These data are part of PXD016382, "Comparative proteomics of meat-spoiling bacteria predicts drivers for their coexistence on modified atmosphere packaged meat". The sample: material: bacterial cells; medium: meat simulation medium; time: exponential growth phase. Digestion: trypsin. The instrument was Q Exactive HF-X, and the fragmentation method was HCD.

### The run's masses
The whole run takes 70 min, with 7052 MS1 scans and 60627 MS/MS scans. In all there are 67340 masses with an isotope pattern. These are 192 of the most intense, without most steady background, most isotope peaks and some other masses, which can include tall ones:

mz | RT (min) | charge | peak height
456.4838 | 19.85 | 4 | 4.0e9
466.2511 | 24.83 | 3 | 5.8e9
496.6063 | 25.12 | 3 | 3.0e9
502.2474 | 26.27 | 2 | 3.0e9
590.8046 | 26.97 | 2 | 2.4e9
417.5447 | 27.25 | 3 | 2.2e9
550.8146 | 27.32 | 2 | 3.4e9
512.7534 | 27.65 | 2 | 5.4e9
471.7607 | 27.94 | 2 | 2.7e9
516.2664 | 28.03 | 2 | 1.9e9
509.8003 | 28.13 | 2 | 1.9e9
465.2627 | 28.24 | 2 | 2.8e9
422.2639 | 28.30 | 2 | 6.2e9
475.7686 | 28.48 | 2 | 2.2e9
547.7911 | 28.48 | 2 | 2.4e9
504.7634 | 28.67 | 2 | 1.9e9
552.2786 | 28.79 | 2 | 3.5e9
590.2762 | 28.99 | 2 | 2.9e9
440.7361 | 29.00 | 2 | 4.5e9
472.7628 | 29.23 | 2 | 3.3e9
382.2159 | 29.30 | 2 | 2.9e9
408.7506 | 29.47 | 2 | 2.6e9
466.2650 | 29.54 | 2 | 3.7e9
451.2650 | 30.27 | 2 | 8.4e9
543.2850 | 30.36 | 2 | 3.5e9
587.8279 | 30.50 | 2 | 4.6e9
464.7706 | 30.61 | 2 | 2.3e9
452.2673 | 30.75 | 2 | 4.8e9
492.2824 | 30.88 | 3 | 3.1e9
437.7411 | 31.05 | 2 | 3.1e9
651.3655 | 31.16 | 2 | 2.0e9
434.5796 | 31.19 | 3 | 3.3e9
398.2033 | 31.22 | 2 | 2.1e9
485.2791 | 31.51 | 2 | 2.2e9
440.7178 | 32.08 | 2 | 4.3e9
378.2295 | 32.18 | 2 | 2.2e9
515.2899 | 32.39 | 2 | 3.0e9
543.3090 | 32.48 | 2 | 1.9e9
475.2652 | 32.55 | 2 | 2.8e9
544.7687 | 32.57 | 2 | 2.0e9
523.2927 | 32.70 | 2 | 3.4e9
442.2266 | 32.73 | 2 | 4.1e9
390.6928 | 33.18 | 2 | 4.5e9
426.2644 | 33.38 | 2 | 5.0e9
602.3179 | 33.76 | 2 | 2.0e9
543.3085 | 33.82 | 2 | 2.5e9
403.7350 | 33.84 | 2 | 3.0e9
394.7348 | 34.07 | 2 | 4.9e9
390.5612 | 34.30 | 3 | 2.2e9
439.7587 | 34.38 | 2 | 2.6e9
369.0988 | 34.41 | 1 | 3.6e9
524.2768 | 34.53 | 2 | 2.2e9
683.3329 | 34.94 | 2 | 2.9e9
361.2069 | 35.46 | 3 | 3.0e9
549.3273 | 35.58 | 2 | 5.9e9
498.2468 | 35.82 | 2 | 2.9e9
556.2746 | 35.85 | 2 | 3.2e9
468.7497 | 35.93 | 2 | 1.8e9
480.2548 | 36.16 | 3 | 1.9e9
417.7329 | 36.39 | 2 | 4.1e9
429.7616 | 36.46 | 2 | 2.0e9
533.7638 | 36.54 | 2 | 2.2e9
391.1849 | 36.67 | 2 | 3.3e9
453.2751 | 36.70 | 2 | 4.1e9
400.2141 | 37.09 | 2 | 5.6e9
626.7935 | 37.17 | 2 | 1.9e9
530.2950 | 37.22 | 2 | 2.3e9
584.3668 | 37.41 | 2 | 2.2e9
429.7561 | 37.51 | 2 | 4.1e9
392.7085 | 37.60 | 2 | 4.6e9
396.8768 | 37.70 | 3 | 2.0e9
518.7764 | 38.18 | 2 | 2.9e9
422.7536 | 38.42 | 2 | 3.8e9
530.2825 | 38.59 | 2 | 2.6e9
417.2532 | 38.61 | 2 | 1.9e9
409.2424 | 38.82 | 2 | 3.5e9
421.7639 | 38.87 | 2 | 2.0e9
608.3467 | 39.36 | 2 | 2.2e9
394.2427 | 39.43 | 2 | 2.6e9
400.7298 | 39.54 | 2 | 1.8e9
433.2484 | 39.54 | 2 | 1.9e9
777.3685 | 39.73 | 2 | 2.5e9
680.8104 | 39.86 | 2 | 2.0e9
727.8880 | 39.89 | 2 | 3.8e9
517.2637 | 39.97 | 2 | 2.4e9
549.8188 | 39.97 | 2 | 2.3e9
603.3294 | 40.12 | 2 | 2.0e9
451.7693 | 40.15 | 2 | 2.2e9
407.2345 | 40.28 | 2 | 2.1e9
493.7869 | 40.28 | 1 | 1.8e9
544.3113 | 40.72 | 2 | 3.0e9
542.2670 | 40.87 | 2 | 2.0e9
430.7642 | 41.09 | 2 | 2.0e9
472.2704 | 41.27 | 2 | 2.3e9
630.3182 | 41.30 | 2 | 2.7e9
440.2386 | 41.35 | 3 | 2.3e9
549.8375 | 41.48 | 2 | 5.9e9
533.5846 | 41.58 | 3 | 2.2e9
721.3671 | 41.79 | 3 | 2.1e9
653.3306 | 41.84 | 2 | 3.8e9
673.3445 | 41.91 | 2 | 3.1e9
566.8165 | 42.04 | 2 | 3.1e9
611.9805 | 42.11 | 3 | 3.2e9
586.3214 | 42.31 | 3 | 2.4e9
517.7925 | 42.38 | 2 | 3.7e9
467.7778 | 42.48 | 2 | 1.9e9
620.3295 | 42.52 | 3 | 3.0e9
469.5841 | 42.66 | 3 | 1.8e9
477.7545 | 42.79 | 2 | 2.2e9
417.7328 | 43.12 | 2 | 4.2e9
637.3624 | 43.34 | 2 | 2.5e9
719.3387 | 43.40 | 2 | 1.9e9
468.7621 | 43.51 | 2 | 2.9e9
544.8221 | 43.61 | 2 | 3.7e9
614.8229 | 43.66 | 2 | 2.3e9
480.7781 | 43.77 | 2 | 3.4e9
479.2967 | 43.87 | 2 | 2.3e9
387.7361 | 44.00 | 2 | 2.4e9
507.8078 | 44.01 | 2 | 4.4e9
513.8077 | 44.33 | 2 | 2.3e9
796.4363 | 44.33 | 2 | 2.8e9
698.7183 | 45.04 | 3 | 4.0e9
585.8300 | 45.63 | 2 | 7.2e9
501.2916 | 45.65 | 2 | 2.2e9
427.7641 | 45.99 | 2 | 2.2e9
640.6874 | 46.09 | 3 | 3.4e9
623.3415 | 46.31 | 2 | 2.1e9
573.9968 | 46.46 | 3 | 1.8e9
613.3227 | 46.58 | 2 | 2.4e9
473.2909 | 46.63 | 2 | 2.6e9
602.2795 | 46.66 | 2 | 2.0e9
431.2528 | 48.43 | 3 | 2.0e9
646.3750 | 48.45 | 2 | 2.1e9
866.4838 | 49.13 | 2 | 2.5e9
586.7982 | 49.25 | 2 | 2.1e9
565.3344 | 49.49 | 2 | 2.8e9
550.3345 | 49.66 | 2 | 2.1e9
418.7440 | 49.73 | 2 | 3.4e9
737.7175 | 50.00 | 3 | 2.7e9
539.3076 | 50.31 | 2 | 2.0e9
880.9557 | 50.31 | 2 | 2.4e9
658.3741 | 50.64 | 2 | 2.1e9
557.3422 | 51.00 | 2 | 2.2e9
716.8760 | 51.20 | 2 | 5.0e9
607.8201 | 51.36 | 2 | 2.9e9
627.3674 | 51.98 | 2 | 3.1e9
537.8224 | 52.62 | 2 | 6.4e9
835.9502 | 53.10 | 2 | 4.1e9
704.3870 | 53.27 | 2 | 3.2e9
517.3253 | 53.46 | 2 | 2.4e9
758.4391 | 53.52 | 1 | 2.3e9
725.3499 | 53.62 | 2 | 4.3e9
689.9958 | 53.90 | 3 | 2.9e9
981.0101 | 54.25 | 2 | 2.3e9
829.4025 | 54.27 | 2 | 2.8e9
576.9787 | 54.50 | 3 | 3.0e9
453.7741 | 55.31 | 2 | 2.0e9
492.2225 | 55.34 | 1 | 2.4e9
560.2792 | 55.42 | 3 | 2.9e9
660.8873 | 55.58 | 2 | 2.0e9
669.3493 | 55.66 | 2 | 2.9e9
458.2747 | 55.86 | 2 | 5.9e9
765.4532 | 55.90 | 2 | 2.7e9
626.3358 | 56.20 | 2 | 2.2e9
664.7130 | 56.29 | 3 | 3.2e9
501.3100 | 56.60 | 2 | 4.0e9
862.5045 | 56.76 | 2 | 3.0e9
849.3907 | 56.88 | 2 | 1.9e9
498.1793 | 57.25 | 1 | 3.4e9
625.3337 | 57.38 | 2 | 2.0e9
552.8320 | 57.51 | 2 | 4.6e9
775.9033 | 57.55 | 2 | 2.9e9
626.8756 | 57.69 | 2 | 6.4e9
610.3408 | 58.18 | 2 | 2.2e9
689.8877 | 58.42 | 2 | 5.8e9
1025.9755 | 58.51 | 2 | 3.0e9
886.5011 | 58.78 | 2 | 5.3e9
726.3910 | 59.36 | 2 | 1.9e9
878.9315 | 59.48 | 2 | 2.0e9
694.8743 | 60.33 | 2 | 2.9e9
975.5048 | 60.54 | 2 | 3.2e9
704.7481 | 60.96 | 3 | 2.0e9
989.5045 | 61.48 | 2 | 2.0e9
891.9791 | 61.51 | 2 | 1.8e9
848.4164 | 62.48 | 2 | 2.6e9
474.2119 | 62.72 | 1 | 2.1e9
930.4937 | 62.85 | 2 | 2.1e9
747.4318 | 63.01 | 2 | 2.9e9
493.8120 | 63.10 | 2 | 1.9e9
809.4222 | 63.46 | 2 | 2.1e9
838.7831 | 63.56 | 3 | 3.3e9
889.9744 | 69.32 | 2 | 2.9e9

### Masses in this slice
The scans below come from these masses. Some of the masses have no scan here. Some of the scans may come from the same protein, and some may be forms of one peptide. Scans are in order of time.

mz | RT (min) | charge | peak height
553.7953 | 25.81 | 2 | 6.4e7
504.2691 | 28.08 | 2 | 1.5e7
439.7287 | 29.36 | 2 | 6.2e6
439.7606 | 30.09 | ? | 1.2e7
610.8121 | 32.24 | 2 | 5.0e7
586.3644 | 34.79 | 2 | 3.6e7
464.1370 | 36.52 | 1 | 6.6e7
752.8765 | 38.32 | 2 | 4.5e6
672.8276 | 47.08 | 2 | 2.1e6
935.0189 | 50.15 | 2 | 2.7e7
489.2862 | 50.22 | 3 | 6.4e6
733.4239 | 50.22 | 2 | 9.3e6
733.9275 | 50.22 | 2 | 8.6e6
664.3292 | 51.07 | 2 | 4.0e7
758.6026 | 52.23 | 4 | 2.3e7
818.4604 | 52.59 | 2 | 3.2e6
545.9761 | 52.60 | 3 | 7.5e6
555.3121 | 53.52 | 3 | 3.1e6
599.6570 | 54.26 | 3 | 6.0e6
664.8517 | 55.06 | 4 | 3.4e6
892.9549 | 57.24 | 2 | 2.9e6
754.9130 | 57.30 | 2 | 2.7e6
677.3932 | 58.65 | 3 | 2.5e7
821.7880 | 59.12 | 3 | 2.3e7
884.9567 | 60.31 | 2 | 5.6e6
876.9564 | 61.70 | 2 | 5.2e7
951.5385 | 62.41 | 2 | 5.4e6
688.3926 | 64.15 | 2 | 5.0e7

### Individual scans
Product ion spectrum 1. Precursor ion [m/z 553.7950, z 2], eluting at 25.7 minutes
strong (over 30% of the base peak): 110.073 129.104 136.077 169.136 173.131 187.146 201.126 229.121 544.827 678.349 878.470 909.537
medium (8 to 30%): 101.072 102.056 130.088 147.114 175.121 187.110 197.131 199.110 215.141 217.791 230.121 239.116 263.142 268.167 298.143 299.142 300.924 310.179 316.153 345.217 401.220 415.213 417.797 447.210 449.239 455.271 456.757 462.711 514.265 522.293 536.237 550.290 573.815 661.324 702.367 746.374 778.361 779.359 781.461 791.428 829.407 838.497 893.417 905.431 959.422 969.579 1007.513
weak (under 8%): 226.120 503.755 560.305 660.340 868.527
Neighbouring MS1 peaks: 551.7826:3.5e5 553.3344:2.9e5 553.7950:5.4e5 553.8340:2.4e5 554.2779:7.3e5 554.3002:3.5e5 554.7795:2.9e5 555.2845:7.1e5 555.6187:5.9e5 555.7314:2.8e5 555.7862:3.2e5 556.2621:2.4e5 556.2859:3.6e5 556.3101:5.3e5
Potential peptides:
* VESIQTSTNK 0.99
Fragment matches:
- 147.114: y1
- 449.239: y4
- 550.290: y5
- 678.349: y6
- 791.428: y7
- 878.470: y8
- 1007.513: y9
- 229.121: b2
- 316.153: b3
- 129.104: y1-H2O
- 130.088: y1-NH3
- 660.340: y6-H2O
- 661.324: y6-NH3
- 298.143: b3-H2O
- 829.407: b8-NH3
- 201.126: a2
- 101.072: imm Q
- 102.056: imm E

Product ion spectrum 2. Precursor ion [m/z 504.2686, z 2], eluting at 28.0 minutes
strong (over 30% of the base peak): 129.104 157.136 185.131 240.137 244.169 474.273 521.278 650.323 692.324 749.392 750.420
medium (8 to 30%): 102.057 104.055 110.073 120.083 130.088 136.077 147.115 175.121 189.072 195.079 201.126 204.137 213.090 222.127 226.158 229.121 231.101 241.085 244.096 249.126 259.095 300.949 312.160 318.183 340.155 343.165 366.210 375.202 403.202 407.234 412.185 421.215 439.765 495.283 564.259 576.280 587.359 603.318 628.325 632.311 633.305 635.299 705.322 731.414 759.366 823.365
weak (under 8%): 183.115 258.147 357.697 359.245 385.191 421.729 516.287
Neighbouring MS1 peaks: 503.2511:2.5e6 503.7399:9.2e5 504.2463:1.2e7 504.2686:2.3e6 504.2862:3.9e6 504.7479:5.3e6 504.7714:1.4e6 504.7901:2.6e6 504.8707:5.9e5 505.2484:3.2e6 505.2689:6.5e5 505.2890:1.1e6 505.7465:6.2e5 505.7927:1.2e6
Potential peptides:
* FEKEDALR 0.90
Fragment matches:
- 175.121: y1
- 359.245: y3
- 474.273: y4
- 603.318: y5
- 731.414: y6
- 366.210: y6++
- 357.697: y6-NH3++
- 421.729: y7-H2O++
- 249.126: a2
- 102.057: imm E
- 120.083: imm F

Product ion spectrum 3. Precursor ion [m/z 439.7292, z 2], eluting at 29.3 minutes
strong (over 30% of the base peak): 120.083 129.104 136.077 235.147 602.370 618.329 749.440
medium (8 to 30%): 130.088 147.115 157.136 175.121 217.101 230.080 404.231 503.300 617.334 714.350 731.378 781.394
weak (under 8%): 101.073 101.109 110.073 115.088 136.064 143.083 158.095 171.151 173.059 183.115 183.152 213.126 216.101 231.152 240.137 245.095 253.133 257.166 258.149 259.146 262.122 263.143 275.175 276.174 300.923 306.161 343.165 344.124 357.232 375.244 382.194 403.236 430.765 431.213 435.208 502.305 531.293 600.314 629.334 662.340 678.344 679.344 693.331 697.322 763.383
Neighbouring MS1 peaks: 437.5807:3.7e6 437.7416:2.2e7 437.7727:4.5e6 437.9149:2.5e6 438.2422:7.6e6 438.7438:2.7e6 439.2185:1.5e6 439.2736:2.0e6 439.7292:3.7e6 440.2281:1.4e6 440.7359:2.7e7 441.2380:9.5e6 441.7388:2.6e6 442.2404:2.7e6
Potential peptides:
* FNDNLQK 0.99
Fragment matches:
- 147.115: y1
- 275.175: y2
- 502.305: y4
- 617.334: y5
- 731.378: y6
- 262.122: b2
- 129.104: y1-H2O
- 130.088: y1-NH3
- 257.166: y2-H2O
- 258.149: y2-NH3
- 714.350: y6-NH3
- 245.095: b2-NH3
- 431.213: parent-NH3++
- 343.165: int(DNL)
- 344.124: int(NDN)
- 101.073: imm Q
- 101.109: imm K
- 120.083: imm F
Another precursor seems to contribute: KFVVATGR (2+, m/z 439.27): y1 175.121, b2 276.174, b3 375.244, y4 404.231, y5 503.300, y6 602.370, y7 749.440

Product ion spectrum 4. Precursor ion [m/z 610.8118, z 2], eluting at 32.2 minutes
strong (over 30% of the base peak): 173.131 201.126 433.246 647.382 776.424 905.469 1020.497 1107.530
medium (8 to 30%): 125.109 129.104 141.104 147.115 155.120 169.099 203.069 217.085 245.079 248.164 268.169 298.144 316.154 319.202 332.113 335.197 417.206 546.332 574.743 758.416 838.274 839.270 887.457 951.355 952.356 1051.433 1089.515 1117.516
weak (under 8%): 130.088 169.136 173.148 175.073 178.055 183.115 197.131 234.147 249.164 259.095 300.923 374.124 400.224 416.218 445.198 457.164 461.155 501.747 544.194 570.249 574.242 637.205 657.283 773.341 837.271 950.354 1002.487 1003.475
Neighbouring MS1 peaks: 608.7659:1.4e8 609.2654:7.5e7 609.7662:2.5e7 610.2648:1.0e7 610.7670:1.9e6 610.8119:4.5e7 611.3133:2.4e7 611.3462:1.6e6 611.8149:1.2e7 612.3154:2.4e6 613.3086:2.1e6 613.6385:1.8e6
Potential peptides:
* LSDEETLNATK 0.99
Fragment matches:
- 147.115: y1
- 248.164: y2
- 319.202: y3
- 433.246: y4
- 546.332: y5
- 647.382: y6
- 776.424: y7
- 905.469: y8
- 1020.497: y9
- 1107.530: y10
- 201.126: b2
- 316.154: b3
- 445.198: b4
- 574.242: b5
- 129.104: y1-H2O
- 130.088: y1-NH3
- 416.218: y4-NH3
- 758.416: y7-H2O
- 887.457: y8-H2O
- 1002.487: y9-H2O
- 1003.475: y9-NH3
- 501.747: y9-H2O++
- 1089.515: y10-H2O
- 183.115: b2-H2O
- 298.144: b3-H2O
- 657.283: b6-H2O
- 173.131: a2
- 417.206: a4
- 175.073: int(SD-CO)
- 203.069: int(SD)
- 217.085: int(DE-CO)
- 245.079: int(DE)
- 259.095: int(EE)
- 332.113: int(SDE)
- 374.124: int(DEE)
- 400.224: int(TLNA)
- 461.155: int(SDEE)

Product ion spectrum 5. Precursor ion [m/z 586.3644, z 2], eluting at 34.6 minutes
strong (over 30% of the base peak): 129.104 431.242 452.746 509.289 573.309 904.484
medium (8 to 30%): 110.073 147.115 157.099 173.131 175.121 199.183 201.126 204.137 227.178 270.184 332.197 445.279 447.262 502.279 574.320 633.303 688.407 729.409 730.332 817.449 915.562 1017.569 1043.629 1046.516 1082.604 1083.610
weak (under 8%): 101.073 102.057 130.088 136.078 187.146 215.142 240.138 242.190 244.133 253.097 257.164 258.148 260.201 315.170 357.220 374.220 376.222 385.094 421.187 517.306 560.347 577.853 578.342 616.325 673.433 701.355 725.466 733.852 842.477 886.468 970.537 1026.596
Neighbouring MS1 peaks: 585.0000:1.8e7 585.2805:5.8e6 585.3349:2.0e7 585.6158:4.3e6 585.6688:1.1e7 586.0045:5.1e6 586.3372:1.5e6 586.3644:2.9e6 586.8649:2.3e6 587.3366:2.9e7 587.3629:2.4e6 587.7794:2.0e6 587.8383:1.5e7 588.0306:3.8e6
Potential peptides:
* KQELLIATQK 0.90
Fragment matches:
- 147.115: y1
- 376.222: y3
- 447.262: y4
- 560.347: y5
- 673.433: y6
- 915.562: y8
- 1043.629: y9
- 257.164: b2
- 725.466: b6
- 129.104: y1-H2O
- 130.088: y1-NH3
- 258.148: y2-NH3
- 1026.596: y9-NH3
- 240.138: b2-NH3
- 577.853: parent-NH3++
- 101.073: imm Q
- 102.057: imm E
Another precursor seems to contribute: ILVKPAEEGSGVAAGGAAR (3+, m/z 585.00): y1 175.121, b2 227.178, y4 374.220, y5 431.242, y6 502.279, y9 729.409

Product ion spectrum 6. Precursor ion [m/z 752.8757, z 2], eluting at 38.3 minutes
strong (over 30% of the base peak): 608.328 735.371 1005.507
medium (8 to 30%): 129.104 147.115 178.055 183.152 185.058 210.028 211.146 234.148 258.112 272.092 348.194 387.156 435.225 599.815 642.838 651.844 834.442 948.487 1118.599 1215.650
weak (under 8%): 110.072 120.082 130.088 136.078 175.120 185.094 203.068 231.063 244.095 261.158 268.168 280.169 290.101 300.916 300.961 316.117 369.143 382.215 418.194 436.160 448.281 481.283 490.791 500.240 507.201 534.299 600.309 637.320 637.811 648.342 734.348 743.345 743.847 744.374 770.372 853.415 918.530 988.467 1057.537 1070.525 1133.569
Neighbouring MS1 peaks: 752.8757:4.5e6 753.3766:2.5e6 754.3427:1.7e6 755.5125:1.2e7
Potential peptides:
* DSSPLGNVSNVSSNK 0.99
Fragment matches:
- 147.115: y1
- 261.158: y2
- 348.194: y3
- 435.225: y4
- 534.299: y5
- 648.342: y6
- 735.371: y7
- 834.442: y8
- 948.487: y9
- 1005.507: y10
- 1118.599: y11
- 1215.650: y12
- 608.328: y12++
- 651.844: y13++
- 203.068: b2
- 290.101: b3
- 387.156: b4
- 500.240: b5
- 770.372: b8
- 1070.525: b11
- 129.104: y1-H2O
- 130.088: y1-NH3
- 418.194: y4-NH3
- 599.815: y12-NH3++
- 642.838: y13-H2O++
- 185.058: b2-H2O
- 272.092: b3-H2O
- 369.143: b4-H2O
- 183.152: int(PL-CO)
- 185.094: int(SP)
- 211.146: int(PL)
- 268.168: int(PLG)
- 382.215: int(PLGN)
- 481.283: int(PLGNV)

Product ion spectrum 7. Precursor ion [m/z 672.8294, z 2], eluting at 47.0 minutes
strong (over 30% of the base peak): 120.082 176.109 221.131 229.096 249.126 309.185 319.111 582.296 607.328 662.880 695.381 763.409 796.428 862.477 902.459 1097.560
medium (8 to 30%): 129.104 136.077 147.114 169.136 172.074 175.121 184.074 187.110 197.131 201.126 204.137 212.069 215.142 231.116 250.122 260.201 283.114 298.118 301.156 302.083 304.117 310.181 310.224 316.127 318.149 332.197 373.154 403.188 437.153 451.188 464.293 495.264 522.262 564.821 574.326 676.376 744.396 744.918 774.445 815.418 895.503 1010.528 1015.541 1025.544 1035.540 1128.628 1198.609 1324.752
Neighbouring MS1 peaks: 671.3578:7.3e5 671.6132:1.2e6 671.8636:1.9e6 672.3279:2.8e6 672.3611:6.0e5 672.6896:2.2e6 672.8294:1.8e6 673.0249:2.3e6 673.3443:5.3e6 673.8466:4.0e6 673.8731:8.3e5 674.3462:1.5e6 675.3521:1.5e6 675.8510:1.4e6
Potential peptides:
* GNM[+15.9949]YVSPDGFLK at M+1 0.99
Fragment matches:
- 147.114: y1
- 260.201: y2
- 464.293: y4
- 676.376: y6
- 763.409: y7
- 862.477: y8
- 1025.544: y9
- 172.074: b2
- 319.111: b3
- 129.104: y1-H2O
- 302.083: b3-NH3
- 120.082: imm F
- 136.077: imm Y

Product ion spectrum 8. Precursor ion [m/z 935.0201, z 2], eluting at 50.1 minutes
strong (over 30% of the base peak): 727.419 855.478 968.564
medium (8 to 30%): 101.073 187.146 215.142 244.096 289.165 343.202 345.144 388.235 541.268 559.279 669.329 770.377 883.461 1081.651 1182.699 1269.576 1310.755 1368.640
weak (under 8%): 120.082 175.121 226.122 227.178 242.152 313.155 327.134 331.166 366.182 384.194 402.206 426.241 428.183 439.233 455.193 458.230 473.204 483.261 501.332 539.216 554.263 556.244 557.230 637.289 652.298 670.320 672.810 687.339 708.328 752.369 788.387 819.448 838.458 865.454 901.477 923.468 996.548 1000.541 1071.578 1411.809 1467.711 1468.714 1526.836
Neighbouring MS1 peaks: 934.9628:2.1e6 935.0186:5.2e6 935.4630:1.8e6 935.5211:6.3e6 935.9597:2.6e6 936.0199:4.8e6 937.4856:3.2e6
Potential peptides:
* TIQDTQTILQPELVNR 0.99
Fragment matches:
- 175.121: y1
- 289.165: y2
- 388.235: y3
- 727.419: y6
- 855.478: y7
- 968.564: y8
- 1081.651: y9
- 1182.699: y10
- 1310.755: y11
- 1411.809: y12
- 1526.836: y13
- 215.142: b2
- 343.202: b3
- 458.230: b4
- 559.279: b5
- 687.339: b6
- 788.387: b7
- 901.477: b8
- 838.458: y7-NH3
- 541.268: b5-H2O
- 669.329: b6-H2O
- 770.377: b7-H2O
- 883.461: b8-H2O
- 996.548: b9-H2O
- 187.146: a2
- 226.122: int(QP)
- 227.178: int(IL)
- 242.152: int(IQ)
- 244.096: int(QD)
- 313.155: int(TQT-H2O)
- 327.134: int(QDT-H2O)
- 331.166: int(TQT)
- 345.144: int(QDT)
- 473.204: int(QDTQ)
- 101.073: imm Q

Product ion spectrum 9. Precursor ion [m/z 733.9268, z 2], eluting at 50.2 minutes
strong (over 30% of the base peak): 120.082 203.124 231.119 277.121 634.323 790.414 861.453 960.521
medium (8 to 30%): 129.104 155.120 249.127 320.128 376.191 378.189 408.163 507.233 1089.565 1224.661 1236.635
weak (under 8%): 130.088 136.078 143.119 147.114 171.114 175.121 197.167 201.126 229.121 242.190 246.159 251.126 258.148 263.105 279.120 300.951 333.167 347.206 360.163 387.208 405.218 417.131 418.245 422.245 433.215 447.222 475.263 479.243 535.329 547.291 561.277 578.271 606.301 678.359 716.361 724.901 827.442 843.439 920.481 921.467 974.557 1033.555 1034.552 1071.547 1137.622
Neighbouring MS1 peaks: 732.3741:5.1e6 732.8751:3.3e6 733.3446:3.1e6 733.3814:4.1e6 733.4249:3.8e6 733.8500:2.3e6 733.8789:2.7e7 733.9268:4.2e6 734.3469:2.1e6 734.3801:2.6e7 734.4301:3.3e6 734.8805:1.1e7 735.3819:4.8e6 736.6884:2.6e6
Potential peptides:
* KISYLSDLQSAIK at M+1 0.40
Fragment matches:
- 147.114: y1
- 974.557: y9
- 1137.622: y10
- 1224.661: y11
- 242.190: b2
- 129.104: y1-H2O
- 130.088: y1-NH3
- 475.263: b4-NH3
- 790.414: b7-NH3
- 724.901: parent-NH3++
- 136.078: imm Y

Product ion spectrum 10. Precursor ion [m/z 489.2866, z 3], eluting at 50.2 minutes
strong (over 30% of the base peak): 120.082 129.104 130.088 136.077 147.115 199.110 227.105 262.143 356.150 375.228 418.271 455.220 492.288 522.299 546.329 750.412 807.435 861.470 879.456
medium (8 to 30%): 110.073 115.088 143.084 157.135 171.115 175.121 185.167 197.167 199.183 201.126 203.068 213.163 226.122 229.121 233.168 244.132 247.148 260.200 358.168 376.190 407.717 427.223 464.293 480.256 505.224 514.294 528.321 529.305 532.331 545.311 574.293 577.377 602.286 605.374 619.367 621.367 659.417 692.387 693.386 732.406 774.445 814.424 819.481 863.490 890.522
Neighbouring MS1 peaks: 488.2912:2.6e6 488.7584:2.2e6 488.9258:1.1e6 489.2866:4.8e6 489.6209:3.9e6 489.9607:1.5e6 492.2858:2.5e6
Potential peptides:
* KISYLSDLQSAIK 0.99
Fragment matches:
- 147.115: y1
- 260.200: y2
- 418.271: y4
- 546.329: y5
- 659.417: y6
- 774.445: y7
- 861.470: y8
- 492.288: b4
- 605.374: b5
- 807.435: b7
- 129.104: y1-H2O
- 130.088: y1-NH3
- 201.126: y4-NH3++
- 528.321: y5-H2O
- 529.305: y5-NH3
- 464.293: a4
- 577.377: a5
- 136.077: imm Y
Another precursor seems to contribute: AALALHATVSPFIR (3+, m/z 489.63): b2 143.084, y1 175.121, y4 532.331, y5 619.367, y7 819.481, y8 890.522

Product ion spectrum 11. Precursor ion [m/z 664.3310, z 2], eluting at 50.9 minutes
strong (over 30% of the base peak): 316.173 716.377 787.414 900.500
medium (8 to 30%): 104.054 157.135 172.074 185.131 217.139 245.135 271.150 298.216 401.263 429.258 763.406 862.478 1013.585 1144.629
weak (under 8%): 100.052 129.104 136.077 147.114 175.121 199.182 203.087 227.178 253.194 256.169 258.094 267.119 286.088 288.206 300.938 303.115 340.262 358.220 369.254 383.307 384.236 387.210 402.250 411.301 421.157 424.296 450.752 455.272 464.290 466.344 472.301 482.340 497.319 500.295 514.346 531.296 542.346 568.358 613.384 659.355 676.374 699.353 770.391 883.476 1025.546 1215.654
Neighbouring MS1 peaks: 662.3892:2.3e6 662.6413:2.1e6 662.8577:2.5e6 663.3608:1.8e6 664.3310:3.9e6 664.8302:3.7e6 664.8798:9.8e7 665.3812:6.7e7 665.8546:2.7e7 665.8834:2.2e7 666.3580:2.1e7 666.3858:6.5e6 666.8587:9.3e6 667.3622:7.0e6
Potential peptides:
* GNMYVSPDGFLK 0.90
Fragment matches:
- 147.114: y1
- 464.290: y4
- 676.374: y6
- 763.406: y7
- 862.478: y8
- 1025.546: y9
- 172.074: b2
- 303.115: b3
- 129.104: y1-H2O
- 286.088: b3-NH3
- 104.054: imm M
- 136.077: imm Y
Another precursor seems to contribute: LAMLLAGQENIR (2+, m/z 664.88): y1 175.121, b2 185.131, y2 288.206, b3 316.173, y3 402.250, b4 429.258, y4 531.296, b5 542.346, b6 613.384, y5 659.355, y6 716.377, y7 787.414, y8 900.500, y9 1013.585, y10 1144.629

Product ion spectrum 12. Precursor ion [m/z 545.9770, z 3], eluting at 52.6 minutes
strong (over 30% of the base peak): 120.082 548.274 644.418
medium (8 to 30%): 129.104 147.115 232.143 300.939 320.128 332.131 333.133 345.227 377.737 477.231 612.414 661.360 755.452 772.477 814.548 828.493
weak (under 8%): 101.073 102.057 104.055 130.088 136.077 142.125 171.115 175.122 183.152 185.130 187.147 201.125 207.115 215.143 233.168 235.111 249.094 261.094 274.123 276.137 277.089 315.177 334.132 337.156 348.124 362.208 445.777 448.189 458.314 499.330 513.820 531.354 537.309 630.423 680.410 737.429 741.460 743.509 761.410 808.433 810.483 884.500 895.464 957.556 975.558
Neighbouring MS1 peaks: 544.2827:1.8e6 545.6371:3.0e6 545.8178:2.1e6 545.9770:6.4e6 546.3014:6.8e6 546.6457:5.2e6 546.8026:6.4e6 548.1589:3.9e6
Potential peptides:
* KVITGLESFLADNTK 0.99
Fragment matches:
- 147.115: y1
- 362.208: y3
- 477.231: y4
- 548.274: y5
- 661.360: y6
- 808.433: y7
- 895.464: y8
- 499.330: b5
- 612.414: b6
- 741.460: b7
- 828.493: b8
- 975.558: b9
- 129.104: y1-H2O
- 130.088: y1-NH3
- 810.483: b8-H2O
- 957.556: b9-H2O
- 171.115: int(GL)
- 185.130: int(LA)
- 187.147: int(IT-CO)
- 207.115: int(SF-CO)
- 215.143: int(IT)
- 235.111: int(SF)
- 102.057: imm E
- 120.082: imm F
Another precursor seems to contribute: DGFQVSLIGR (2+, m/z 546.30): y1 175.122, y2 232.143, b3 320.128, y3 345.227, b4 448.189, y4 458.314, y6 644.418, y7 772.477

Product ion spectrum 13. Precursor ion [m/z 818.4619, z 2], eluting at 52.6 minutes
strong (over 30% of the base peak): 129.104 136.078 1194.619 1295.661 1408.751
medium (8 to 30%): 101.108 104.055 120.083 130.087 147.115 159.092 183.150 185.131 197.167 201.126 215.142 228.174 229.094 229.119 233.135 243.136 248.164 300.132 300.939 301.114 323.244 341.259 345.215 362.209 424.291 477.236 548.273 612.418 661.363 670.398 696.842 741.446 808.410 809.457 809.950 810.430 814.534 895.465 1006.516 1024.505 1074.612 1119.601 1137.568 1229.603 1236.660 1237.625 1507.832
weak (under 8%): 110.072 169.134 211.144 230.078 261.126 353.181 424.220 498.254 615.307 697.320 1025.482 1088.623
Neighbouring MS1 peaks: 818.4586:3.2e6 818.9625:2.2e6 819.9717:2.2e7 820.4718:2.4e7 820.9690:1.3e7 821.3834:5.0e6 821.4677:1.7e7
The same neutral mass as scan 12, at another charge and at about the same time. Recurring here: that scan's b6, y1, y3, y4, y5, y6 and y8.
Potential peptides:
* KVITGLESFLADNTK 0.99
Fragment matches:
- 147.115: y1
- 248.164: y2
- 362.209: y3
- 477.236: y4
- 548.273: y5
- 661.363: y6
- 895.465: y8
- 1024.505: y9
- 1194.619: y11
- 1295.661: y12
- 1408.751: y13
- 1507.832: y14
- 228.174: b2
- 341.259: b3
- 612.418: b6
- 129.104: y1-H2O
- 130.087: y1-NH3
- 211.144: b2-NH3
- 323.244: b3-H2O
- 424.291: b4-H2O
- 101.108: a1
- 809.457: parent-H2O++
- 809.950: parent-NH3++
- 185.131: int(LA)
- 215.142: int(IT)
- 230.078: int(DN)
- 243.136: int(LE)
- 120.083: imm F

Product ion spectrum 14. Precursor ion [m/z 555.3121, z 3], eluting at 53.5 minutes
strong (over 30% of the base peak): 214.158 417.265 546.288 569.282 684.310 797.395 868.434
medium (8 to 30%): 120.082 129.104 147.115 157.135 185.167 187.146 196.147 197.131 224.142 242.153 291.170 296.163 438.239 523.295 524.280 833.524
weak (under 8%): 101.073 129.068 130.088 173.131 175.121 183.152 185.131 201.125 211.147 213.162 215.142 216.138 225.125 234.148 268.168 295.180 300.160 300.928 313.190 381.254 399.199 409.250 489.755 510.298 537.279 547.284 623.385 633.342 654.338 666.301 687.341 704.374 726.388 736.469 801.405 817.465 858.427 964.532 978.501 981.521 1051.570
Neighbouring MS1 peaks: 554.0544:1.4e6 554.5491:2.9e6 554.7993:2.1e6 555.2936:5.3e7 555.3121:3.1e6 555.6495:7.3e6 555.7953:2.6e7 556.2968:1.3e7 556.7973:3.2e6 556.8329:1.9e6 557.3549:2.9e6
Potential peptides:
* VITGLESFLADNTKR 0.90
Fragment matches:
- 175.121: y1
- 633.342: y5
- 704.374: y6
- 817.465: y7
- 964.532: y8
- 1051.570: y9
- 726.388: y13++
- 213.162: b2
- 185.167: a2
- 120.082: imm F

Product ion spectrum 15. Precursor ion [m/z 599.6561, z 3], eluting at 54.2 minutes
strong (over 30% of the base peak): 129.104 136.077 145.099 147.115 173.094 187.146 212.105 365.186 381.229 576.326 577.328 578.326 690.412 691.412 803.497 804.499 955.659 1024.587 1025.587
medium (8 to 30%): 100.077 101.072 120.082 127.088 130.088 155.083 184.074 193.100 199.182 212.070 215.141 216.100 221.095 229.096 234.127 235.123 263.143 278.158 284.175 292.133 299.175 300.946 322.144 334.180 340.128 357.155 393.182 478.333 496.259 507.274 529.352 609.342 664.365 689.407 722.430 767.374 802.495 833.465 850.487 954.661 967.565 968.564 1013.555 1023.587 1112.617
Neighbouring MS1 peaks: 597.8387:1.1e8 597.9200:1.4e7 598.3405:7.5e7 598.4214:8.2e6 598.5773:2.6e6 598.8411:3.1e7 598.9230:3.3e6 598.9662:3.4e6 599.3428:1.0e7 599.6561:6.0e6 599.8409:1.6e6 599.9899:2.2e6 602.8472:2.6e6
Potential peptides:
* NNQISQVYQLLDPHK 0.99
Fragment matches:
- 147.115: y1
- 284.175: y2
- 381.229: y3
- 496.259: y4
- 609.342: y5
- 722.430: y6
- 850.487: y7
- 1013.555: y8
- 507.274: y8++
- 1112.617: y9
- 664.365: y11++
- 229.096: b2
- 357.155: b3
- 129.104: y1-H2O
- 130.088: y1-NH3
- 833.465: y7-NH3
- 212.070: b2-NH3
- 340.128: b3-NH3
- 767.374: b7-NH3
- 101.072: imm Q
- 136.077: imm Y

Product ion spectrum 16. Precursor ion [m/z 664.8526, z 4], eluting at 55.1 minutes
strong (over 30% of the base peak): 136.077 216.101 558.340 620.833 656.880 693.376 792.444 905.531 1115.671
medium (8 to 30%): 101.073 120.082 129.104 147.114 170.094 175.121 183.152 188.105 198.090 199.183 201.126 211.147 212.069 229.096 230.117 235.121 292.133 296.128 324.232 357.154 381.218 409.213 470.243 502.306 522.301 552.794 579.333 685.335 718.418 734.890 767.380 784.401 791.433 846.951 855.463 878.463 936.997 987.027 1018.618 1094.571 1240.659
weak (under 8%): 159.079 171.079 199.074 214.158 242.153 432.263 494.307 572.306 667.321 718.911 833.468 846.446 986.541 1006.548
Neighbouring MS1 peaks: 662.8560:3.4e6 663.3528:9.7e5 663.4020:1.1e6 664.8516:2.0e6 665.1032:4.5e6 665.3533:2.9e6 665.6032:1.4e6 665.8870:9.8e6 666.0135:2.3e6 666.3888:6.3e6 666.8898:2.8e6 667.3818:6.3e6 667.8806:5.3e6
Against scan 15, the neutral mass is about 859.43 Da heavier. Recurring here: that scan's b2, b3 and y1. Moved by the same mass, divided by the ion's charge: scan 15's y3 to 1240.659 (y10 here), y8++ to 936.997 (y15++ here).
Potential peptides:
* NNQISQVYQLLDPHKFNDNLQK 0.99
Fragment matches:
- 147.114: y1
- 502.306: y4
- 1006.548: y8
- 572.306: y9++
- 1240.659: y10
- 620.833: y10++
- 734.890: y12++
- 791.433: y13++
- 855.463: y14++
- 936.997: y15++
- 229.096: b2
- 357.154: b3
- 470.243: b4
- 685.335: b6
- 784.401: b7
- 129.104: y1-H2O
- 846.951: y14-NH3++
- 212.069: b2-NH3
- 667.321: b6-H2O
- 767.380: b7-NH3
- 101.073: imm Q
- 120.082: imm F
- 136.077: imm Y

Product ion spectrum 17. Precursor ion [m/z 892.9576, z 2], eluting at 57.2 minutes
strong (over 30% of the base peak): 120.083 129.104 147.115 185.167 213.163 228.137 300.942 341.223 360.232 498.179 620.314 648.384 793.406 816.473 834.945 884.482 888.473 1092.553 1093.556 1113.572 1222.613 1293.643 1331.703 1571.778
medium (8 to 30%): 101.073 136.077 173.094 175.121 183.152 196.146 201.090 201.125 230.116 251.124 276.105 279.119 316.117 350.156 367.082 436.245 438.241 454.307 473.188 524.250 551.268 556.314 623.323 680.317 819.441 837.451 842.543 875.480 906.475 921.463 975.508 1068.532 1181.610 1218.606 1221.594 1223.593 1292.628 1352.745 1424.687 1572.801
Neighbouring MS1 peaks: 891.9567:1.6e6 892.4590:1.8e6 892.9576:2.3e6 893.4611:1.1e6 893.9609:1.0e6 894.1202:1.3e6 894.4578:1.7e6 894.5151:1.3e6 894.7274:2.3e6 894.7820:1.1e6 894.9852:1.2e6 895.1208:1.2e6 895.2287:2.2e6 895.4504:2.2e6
Potential peptides:
* M[+15.9949]QNTILFGMIPAGM[+15.9949]TK 0.90
Fragment matches:
- 147.115: y1
- 620.314: y6
- 1068.532: y10
- 1181.610: y11
- 819.441: y15++
- 276.105: b2
- 921.463: b8
- 129.104: y1-H2O
- 556.314: y6-CH4SO
- 473.188: b4-H2O
- 101.073: imm Q
- 120.083: imm F

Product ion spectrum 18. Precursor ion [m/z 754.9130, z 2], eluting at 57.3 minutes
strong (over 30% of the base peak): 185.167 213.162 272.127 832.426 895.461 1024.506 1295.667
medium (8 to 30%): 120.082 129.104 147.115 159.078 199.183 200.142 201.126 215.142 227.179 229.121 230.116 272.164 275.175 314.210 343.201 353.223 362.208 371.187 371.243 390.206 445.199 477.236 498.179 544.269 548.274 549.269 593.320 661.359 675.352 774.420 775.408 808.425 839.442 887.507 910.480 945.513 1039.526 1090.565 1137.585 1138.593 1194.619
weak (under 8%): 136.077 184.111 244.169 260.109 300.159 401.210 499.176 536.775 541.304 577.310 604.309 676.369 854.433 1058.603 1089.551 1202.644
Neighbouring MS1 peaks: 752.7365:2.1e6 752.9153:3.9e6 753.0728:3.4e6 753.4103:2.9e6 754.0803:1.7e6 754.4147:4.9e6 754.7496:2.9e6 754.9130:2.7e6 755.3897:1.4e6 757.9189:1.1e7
Potential peptides:
* VITGLESFLADNTK at M+1 0.99
Fragment matches:
- 147.115: y1
- 362.208: y3
- 477.236: y4
- 548.274: y5
- 661.359: y6
- 808.425: y7
- 895.461: y8
- 1024.506: y9
- 1137.585: y10
- 1194.619: y11
- 1295.667: y12
- 213.162: b2
- 314.210: b3
- 129.104: y1-H2O
- 353.223: b4-H2O
- 185.167: a2
- 159.078: int(TG)
- 215.142: int(IT)
- 272.164: int(ITG)
- 300.159: int(GLE)
- 401.210: int(TGLE)
- 120.082: imm F
- 1138.593: y10 isotope

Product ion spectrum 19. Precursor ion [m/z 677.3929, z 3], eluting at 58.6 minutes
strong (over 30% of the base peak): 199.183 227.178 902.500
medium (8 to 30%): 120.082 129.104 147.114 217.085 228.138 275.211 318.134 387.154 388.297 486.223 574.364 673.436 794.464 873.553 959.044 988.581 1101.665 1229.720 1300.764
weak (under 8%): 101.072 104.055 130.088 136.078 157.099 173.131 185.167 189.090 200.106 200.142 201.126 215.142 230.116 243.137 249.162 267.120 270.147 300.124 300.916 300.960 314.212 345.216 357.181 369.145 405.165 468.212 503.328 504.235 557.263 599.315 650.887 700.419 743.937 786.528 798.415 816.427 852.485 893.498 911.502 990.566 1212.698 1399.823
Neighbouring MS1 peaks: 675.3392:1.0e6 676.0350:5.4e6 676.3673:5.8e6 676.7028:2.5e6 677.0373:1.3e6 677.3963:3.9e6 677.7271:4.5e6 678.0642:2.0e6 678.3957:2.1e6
Potential peptides:
* ILSETSVAQLDSLVADIKK 0.99
Fragment matches:
- 147.114: y1
- 275.211: y2
- 388.297: y3
- 503.328: y4
- 574.364: y5
- 673.436: y6
- 873.553: y8
- 988.581: y9
- 1101.665: y10
- 1229.720: y11
- 1300.764: y12
- 650.887: y12++
- 1399.823: y13
- 700.419: y13++
- 743.937: y14++
- 794.464: y15++
- 902.500: y17++
- 959.044: y18++
- 227.178: b2
- 314.212: b3
- 129.104: y1-H2O
- 130.088: y1-NH3
- 1212.698: y11-NH3
- 893.498: y17-H2O++
- 911.502: b9-H2O
- 199.183: a2
- 173.131: int(LS-CO)
- 189.090: int(TS)
- 200.106: int(AQ)
- 201.126: int(LS)
- 217.085: int(SE)
- 300.124: int(SET-H2O)
- 318.134: int(SET)
- 357.181: int(QLD)
- 405.165: int(SETS)
- 101.072: imm Q

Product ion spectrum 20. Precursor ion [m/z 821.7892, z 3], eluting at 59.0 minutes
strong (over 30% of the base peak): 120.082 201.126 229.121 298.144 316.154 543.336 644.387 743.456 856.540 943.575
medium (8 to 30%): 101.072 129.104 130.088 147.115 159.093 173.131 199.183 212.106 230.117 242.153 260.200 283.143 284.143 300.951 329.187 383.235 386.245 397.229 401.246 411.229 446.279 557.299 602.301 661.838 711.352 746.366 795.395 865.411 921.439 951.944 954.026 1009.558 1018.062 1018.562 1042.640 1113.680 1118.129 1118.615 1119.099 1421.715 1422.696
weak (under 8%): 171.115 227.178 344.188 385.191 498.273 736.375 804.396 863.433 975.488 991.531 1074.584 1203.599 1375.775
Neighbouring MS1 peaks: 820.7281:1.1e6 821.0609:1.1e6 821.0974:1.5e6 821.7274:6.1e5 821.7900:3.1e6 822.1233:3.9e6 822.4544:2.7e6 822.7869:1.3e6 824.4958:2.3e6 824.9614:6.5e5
Against scan 1, the neutral mass is about 1356.77 Da heavier. The peaks in common include that scan's b2, b3 and y1.
Potential peptides:
* VESIQTSTNKDFAVSLVTPWIK 0.99
Fragment matches:
- 147.115: y1
- 260.200: y2
- 446.279: y3
- 543.336: y4
- 644.387: y5
- 743.456: y6
- 856.540: y7
- 943.575: y8
- 1042.640: y9
- 1113.680: y10
- 1375.775: y12
- 954.026: y17++
- 1018.062: y18++
- 1074.584: y19++
- 1118.129: y20++
- 229.121: b2
- 316.154: b3
- 557.299: b5
- 1203.599: b11
- 602.301: b11++
- 1421.715: b13
- 711.352: b13++
- 804.396: b15++
- 129.104: y1-H2O
- 130.088: y1-NH3
- 298.144: b3-H2O
- 411.229: b4-H2O
- 795.395: b15-H2O++
- 201.126: a2
- 171.115: int(AV)
- 212.106: int(QT-H2O)
- 230.117: int(QT)
- 242.153: int(IQ)
- 284.143: int(PW)
- 329.187: int(SIQ)
- 385.191: int(TPW)
- 397.229: int(PWI)
- 401.246: int(SLVT)
- 498.273: int(TPWI)
- 101.072: imm Q
- 120.082: imm F
- 159.093: imm W
- 1018.562: y18++ isotope

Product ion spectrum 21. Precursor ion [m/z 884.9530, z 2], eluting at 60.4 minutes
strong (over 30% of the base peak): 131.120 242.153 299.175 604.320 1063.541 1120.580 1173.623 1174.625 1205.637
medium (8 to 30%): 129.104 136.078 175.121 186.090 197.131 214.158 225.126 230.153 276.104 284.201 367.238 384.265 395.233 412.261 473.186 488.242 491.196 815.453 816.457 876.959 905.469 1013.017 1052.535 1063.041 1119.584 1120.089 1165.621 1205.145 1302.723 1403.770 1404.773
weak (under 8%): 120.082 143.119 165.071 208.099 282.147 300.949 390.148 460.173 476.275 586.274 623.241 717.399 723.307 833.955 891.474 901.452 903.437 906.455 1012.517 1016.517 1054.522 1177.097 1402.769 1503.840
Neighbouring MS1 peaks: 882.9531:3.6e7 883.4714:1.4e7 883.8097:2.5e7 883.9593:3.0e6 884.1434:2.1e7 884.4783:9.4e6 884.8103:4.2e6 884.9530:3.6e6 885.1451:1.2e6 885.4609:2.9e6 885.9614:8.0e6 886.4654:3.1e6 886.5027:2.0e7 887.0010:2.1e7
Compared with scan 17, the neutral mass is about 16.01 Da lighter. The peaks in common include that scan's b2. Moved by the same mass: scan 17's y10 to 1052.535, y11 to 1165.621.
Potential peptides:
* M[+15.9949]QNTILFGMIPAGMTK 0.99
Fragment matches:
- 604.320: y6
- 717.399: y7
- 905.469: y9
- 1052.535: y10
- 1165.621: y11
- 276.104: b2
- 390.148: b3
- 491.196: b4
- 129.104: y1-H2O
- 230.153: y2-H2O
- 473.186: b4-H2O
- 586.274: b5-H2O
- 120.082: imm F

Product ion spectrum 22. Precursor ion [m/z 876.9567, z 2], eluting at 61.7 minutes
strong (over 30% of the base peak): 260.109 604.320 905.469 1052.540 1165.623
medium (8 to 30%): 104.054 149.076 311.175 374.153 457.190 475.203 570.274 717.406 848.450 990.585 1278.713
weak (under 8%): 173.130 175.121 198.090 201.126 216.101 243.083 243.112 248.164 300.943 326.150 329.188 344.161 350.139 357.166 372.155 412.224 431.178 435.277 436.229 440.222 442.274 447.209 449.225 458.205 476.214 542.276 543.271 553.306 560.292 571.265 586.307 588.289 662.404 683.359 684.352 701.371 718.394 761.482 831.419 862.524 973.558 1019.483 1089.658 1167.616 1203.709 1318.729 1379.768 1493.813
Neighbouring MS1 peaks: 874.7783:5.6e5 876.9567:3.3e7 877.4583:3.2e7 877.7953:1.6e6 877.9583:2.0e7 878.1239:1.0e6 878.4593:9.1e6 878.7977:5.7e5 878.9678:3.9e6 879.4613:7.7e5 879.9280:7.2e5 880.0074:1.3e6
Compared with scan 21, the neutral mass is about 15.99 Da lighter. Recurring here: that scan's y6, y7, y10 and y11. Shifted by that mass: scan 21's b2 to 260.109, b3 to 374.153, b4 to 475.203.
Potential peptides:
* MQNTILFGMIPAGMTK 0.99
Fragment matches:
- 248.164: y2
- 436.229: y4
- 604.320: y6
- 717.406: y7
- 1052.540: y10
- 1165.623: y11
- 1278.713: y12
- 1379.768: y13
- 1493.813: y14
- 260.109: b2
- 374.153: b3
- 475.203: b4
- 588.289: b5
- 701.371: b6
- 848.450: b7
- 905.469: b8
- 586.307: y6-H2O
- 243.083: b2-NH3
- 457.190: b4-H2O
- 570.274: b5-H2O
- 571.265: b5-NH3
- 683.359: b6-H2O
- 684.352: b6-NH3
- 831.419: b7-NH3
- 1019.483: b9-NH3
- 447.209: a4
- 560.292: a5
- 198.090: int(NT-H2O)
- 216.101: int(NT)
- 243.112: int(QN)
- 311.175: int(NTI-H2O)
- 326.150: int(QNT-H2O)
- 329.188: int(NTI)
- 344.161: int(QNT)
- 357.166: int(PAGM)
- 442.274: int(NTIL)
- 449.225: int(LFGM)
- 104.054: imm M
Another precursor seems to contribute: SLSFDNVQTVNLFLR (2+, m/z 876.97): y1 175.121, b2 201.126, y3 435.277, y5 662.404, y6 761.482, y7 862.524, y8 990.585, y9 1089.658, y11 1318.729

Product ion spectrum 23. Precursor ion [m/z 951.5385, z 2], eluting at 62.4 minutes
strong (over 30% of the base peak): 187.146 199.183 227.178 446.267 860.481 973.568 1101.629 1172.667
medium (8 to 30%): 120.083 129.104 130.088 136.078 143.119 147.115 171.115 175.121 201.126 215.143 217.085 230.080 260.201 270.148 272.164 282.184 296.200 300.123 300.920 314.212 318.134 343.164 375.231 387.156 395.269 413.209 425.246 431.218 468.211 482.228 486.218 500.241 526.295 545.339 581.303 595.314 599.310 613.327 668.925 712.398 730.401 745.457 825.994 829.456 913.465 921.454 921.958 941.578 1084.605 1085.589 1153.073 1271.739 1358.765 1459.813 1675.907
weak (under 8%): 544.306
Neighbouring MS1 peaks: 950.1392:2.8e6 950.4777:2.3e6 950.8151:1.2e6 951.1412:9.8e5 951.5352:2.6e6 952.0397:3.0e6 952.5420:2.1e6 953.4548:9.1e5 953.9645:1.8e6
Relative to scan 19, this peptide measures about 128.09 Da lighter. Shared peaks include that scan's b2, b3 and y1. Shifted by that mass: scan 19's y3 to 260.201 (y2 here), y4 to 375.231 (y3 here), y5 to 446.267 (y4 here), y6 to 545.339 (y5 here), y8 to 745.457 (y7 here).
Potential peptides:
* ILSETSVAQLDSLVADIK 0.99
Fragment matches:
- 147.115: y1
- 260.201: y2
- 375.231: y3
- 446.267: y4
- 545.339: y5
- 745.457: y7
- 860.481: y8
- 973.568: y9
- 1101.629: y10
- 1172.667: y11
- 1271.739: y12
- 1358.765: y13
- 1459.813: y14
- 1675.907: y16
- 227.178: b2
- 314.212: b3
- 544.306: b5
- 730.401: b7
- 129.104: y1-H2O
- 130.088: y1-NH3
- 1084.605: y10-NH3
- 829.456: y16-H2O++
- 296.200: b3-H2O
- 425.246: b4-H2O
- 526.295: b5-H2O
- 613.327: b6-H2O
- 712.398: b7-H2O
- 199.183: a2
- 143.119: int(VA-CO)
- 171.115: int(VA)
- 201.126: int(LS)
- 217.085: int(SE)
- 300.123: int(SET-H2O)
- 318.134: int(SET)
- 431.218: int(LSET)

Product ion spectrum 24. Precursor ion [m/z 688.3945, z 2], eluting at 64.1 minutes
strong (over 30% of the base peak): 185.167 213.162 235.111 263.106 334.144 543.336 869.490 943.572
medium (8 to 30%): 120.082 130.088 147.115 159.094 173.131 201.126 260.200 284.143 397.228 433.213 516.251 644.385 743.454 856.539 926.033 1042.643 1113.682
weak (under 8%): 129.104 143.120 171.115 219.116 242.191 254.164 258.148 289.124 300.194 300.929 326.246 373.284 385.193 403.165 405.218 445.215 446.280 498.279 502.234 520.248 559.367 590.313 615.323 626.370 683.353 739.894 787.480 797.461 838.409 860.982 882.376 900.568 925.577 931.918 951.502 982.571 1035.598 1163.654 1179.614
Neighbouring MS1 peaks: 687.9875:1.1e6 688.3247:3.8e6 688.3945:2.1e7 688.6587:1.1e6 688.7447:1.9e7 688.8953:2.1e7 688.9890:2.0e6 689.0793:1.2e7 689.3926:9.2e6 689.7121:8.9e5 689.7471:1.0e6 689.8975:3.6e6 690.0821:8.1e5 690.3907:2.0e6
Against scan 20, the neutral mass is about 1087.57 Da lighter. The peaks in common include scan 20's y3, y4, y5, y6, y7, y8, y9 and y10. Moved by the same mass: that scan's b13 to 334.144 (b3 here).
Potential peptides:
* DFAVSLVTPWIK 0.99
Fragment matches:
- 147.115: y1
- 260.200: y2
- 446.280: y3
- 543.336: y4
- 644.385: y5
- 743.454: y6
- 856.539: y7
- 943.572: y8
- 1042.643: y9
- 1113.682: y10
- 263.106: b2
- 334.144: b3
- 433.213: b4
- 520.248: b5
- 129.104: y1-H2O
- 130.088: y1-NH3
- 242.191: y2-H2O
- 626.370: y5-H2O
- 502.234: b5-H2O
- 615.323: b6-H2O
- 235.111: a2
- 405.218: a4
- 143.120: int(AV-CO)
- 171.115: int(AV)
- 173.131: int(SL-CO)
- 201.126: int(SL)
- 219.116: int(FA)
- 258.148: int(AVS)
- 284.143: int(PW)
- 300.194: int(VSL)
- 385.193: int(TPW)
- 397.228: int(PWI)
- 498.279: int(TPWI)
- 120.082: imm F
- 159.094: imm W
Another precursor seems to contribute: VLIPRPETEQLVEWILK (3+, m/z 688.41): b2 213.162, b3 326.246, y3 373.284, y4 559.367, y6 787.480, y7 900.568, b9 1035.598, b10 1163.654

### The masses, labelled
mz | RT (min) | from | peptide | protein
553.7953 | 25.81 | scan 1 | VESIQTSTNK | DUF2892 domain-containing protein (A0A9Q3XSP9)
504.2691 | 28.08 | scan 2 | FEKEDALR | Hydrolase (A0AB35FYV2)
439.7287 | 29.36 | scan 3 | FNDNLQK | Hydrolase (A0AB35FYV2)
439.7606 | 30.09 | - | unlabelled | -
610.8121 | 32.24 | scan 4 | LSDEETLNATK | Hydrolase (A0AB35FYV2)
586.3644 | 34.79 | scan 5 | KQELLIATQK | Hydrolase (A0AB35FYV2)
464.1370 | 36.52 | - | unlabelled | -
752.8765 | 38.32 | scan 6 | DSSPLGNVSNVSSNK | DUF2892 domain-containing protein (A0A9Q3XSP9)
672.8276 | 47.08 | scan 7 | GNM[+15.9949]YVSPDGFLK at M+1 | DUF2892 domain-containing protein (A0A9Q3XSP9)
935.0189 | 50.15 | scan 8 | TIQDTQTILQPELVNR | Hydrolase (A0AB35FYV2)
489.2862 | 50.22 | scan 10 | KISYLSDLQSAIK | Hydrolase (A0AB35FYV2)
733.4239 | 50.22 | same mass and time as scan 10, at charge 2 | KISYLSDLQSAIK | Hydrolase (A0AB35FYV2)
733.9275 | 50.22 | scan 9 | KISYLSDLQSAIK at M+1 (only a guess) | Hydrolase (A0AB35FYV2), if the peptide is right
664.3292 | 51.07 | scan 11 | GNMYVSPDGFLK | DUF2892 domain-containing protein (A0A9Q3XSP9)
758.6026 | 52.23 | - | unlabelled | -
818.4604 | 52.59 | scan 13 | KVITGLESFLADNTK | Hydrolase (A0AB35FYV2)
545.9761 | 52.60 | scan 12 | KVITGLESFLADNTK | Hydrolase (A0AB35FYV2)
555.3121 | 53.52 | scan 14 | VITGLESFLADNTKR | Hydrolase (A0AB35FYV2)
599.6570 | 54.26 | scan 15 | NNQISQVYQLLDPHK | Hydrolase (A0AB35FYV2)
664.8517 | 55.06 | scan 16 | NNQISQVYQLLDPHKFNDNLQK | Hydrolase (A0AB35FYV2)
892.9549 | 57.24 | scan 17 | M[+15.9949]QNTILFGMIPAGM[+15.9949]TK | DUF2892 domain-containing protein (A0A9Q3XSP9)
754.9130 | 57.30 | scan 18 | VITGLESFLADNTK at M+1 | Hydrolase (A0AB35FYV2)
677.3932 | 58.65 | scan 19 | ILSETSVAQLDSLVADIKK | Hydrolase (A0AB35FYV2)
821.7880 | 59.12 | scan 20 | VESIQTSTNKDFAVSLVTPWIK | DUF2892 domain-containing protein (A0A9Q3XSP9)
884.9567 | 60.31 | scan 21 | M[+15.9949]QNTILFGMIPAGMTK | DUF2892 domain-containing protein (A0A9Q3XSP9)
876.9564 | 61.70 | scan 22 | MQNTILFGMIPAGMTK | DUF2892 domain-containing protein (A0A9Q3XSP9)
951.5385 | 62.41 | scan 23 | ILSETSVAQLDSLVADIK | Hydrolase (A0AB35FYV2)
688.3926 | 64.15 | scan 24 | DFAVSLVTPWIK | DUF2892 domain-containing protein (A0A9Q3XSP9)

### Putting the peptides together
- Scans 1, 6, 7, 11, 17, 20, 21, 22 and 24: 6 peptides of DUF2892 domain-containing protein (C122C_0205, A0A9Q3XSP9). These scans cover residues 2-35 and 38-68 of its 174 residues.
- Scans 2, 3, 4, 5, 8, 10, 12, 13, 14, 15, 16, 18, 19 and 23: 13 peptides of Hydrolase (KII88_04480, A0AB35FYV2). These scans cover residues 2-17, 21-74, 146-156, 162-177, 213-222 and 241-248 of its 283 residues. Scan 9 may belong here too.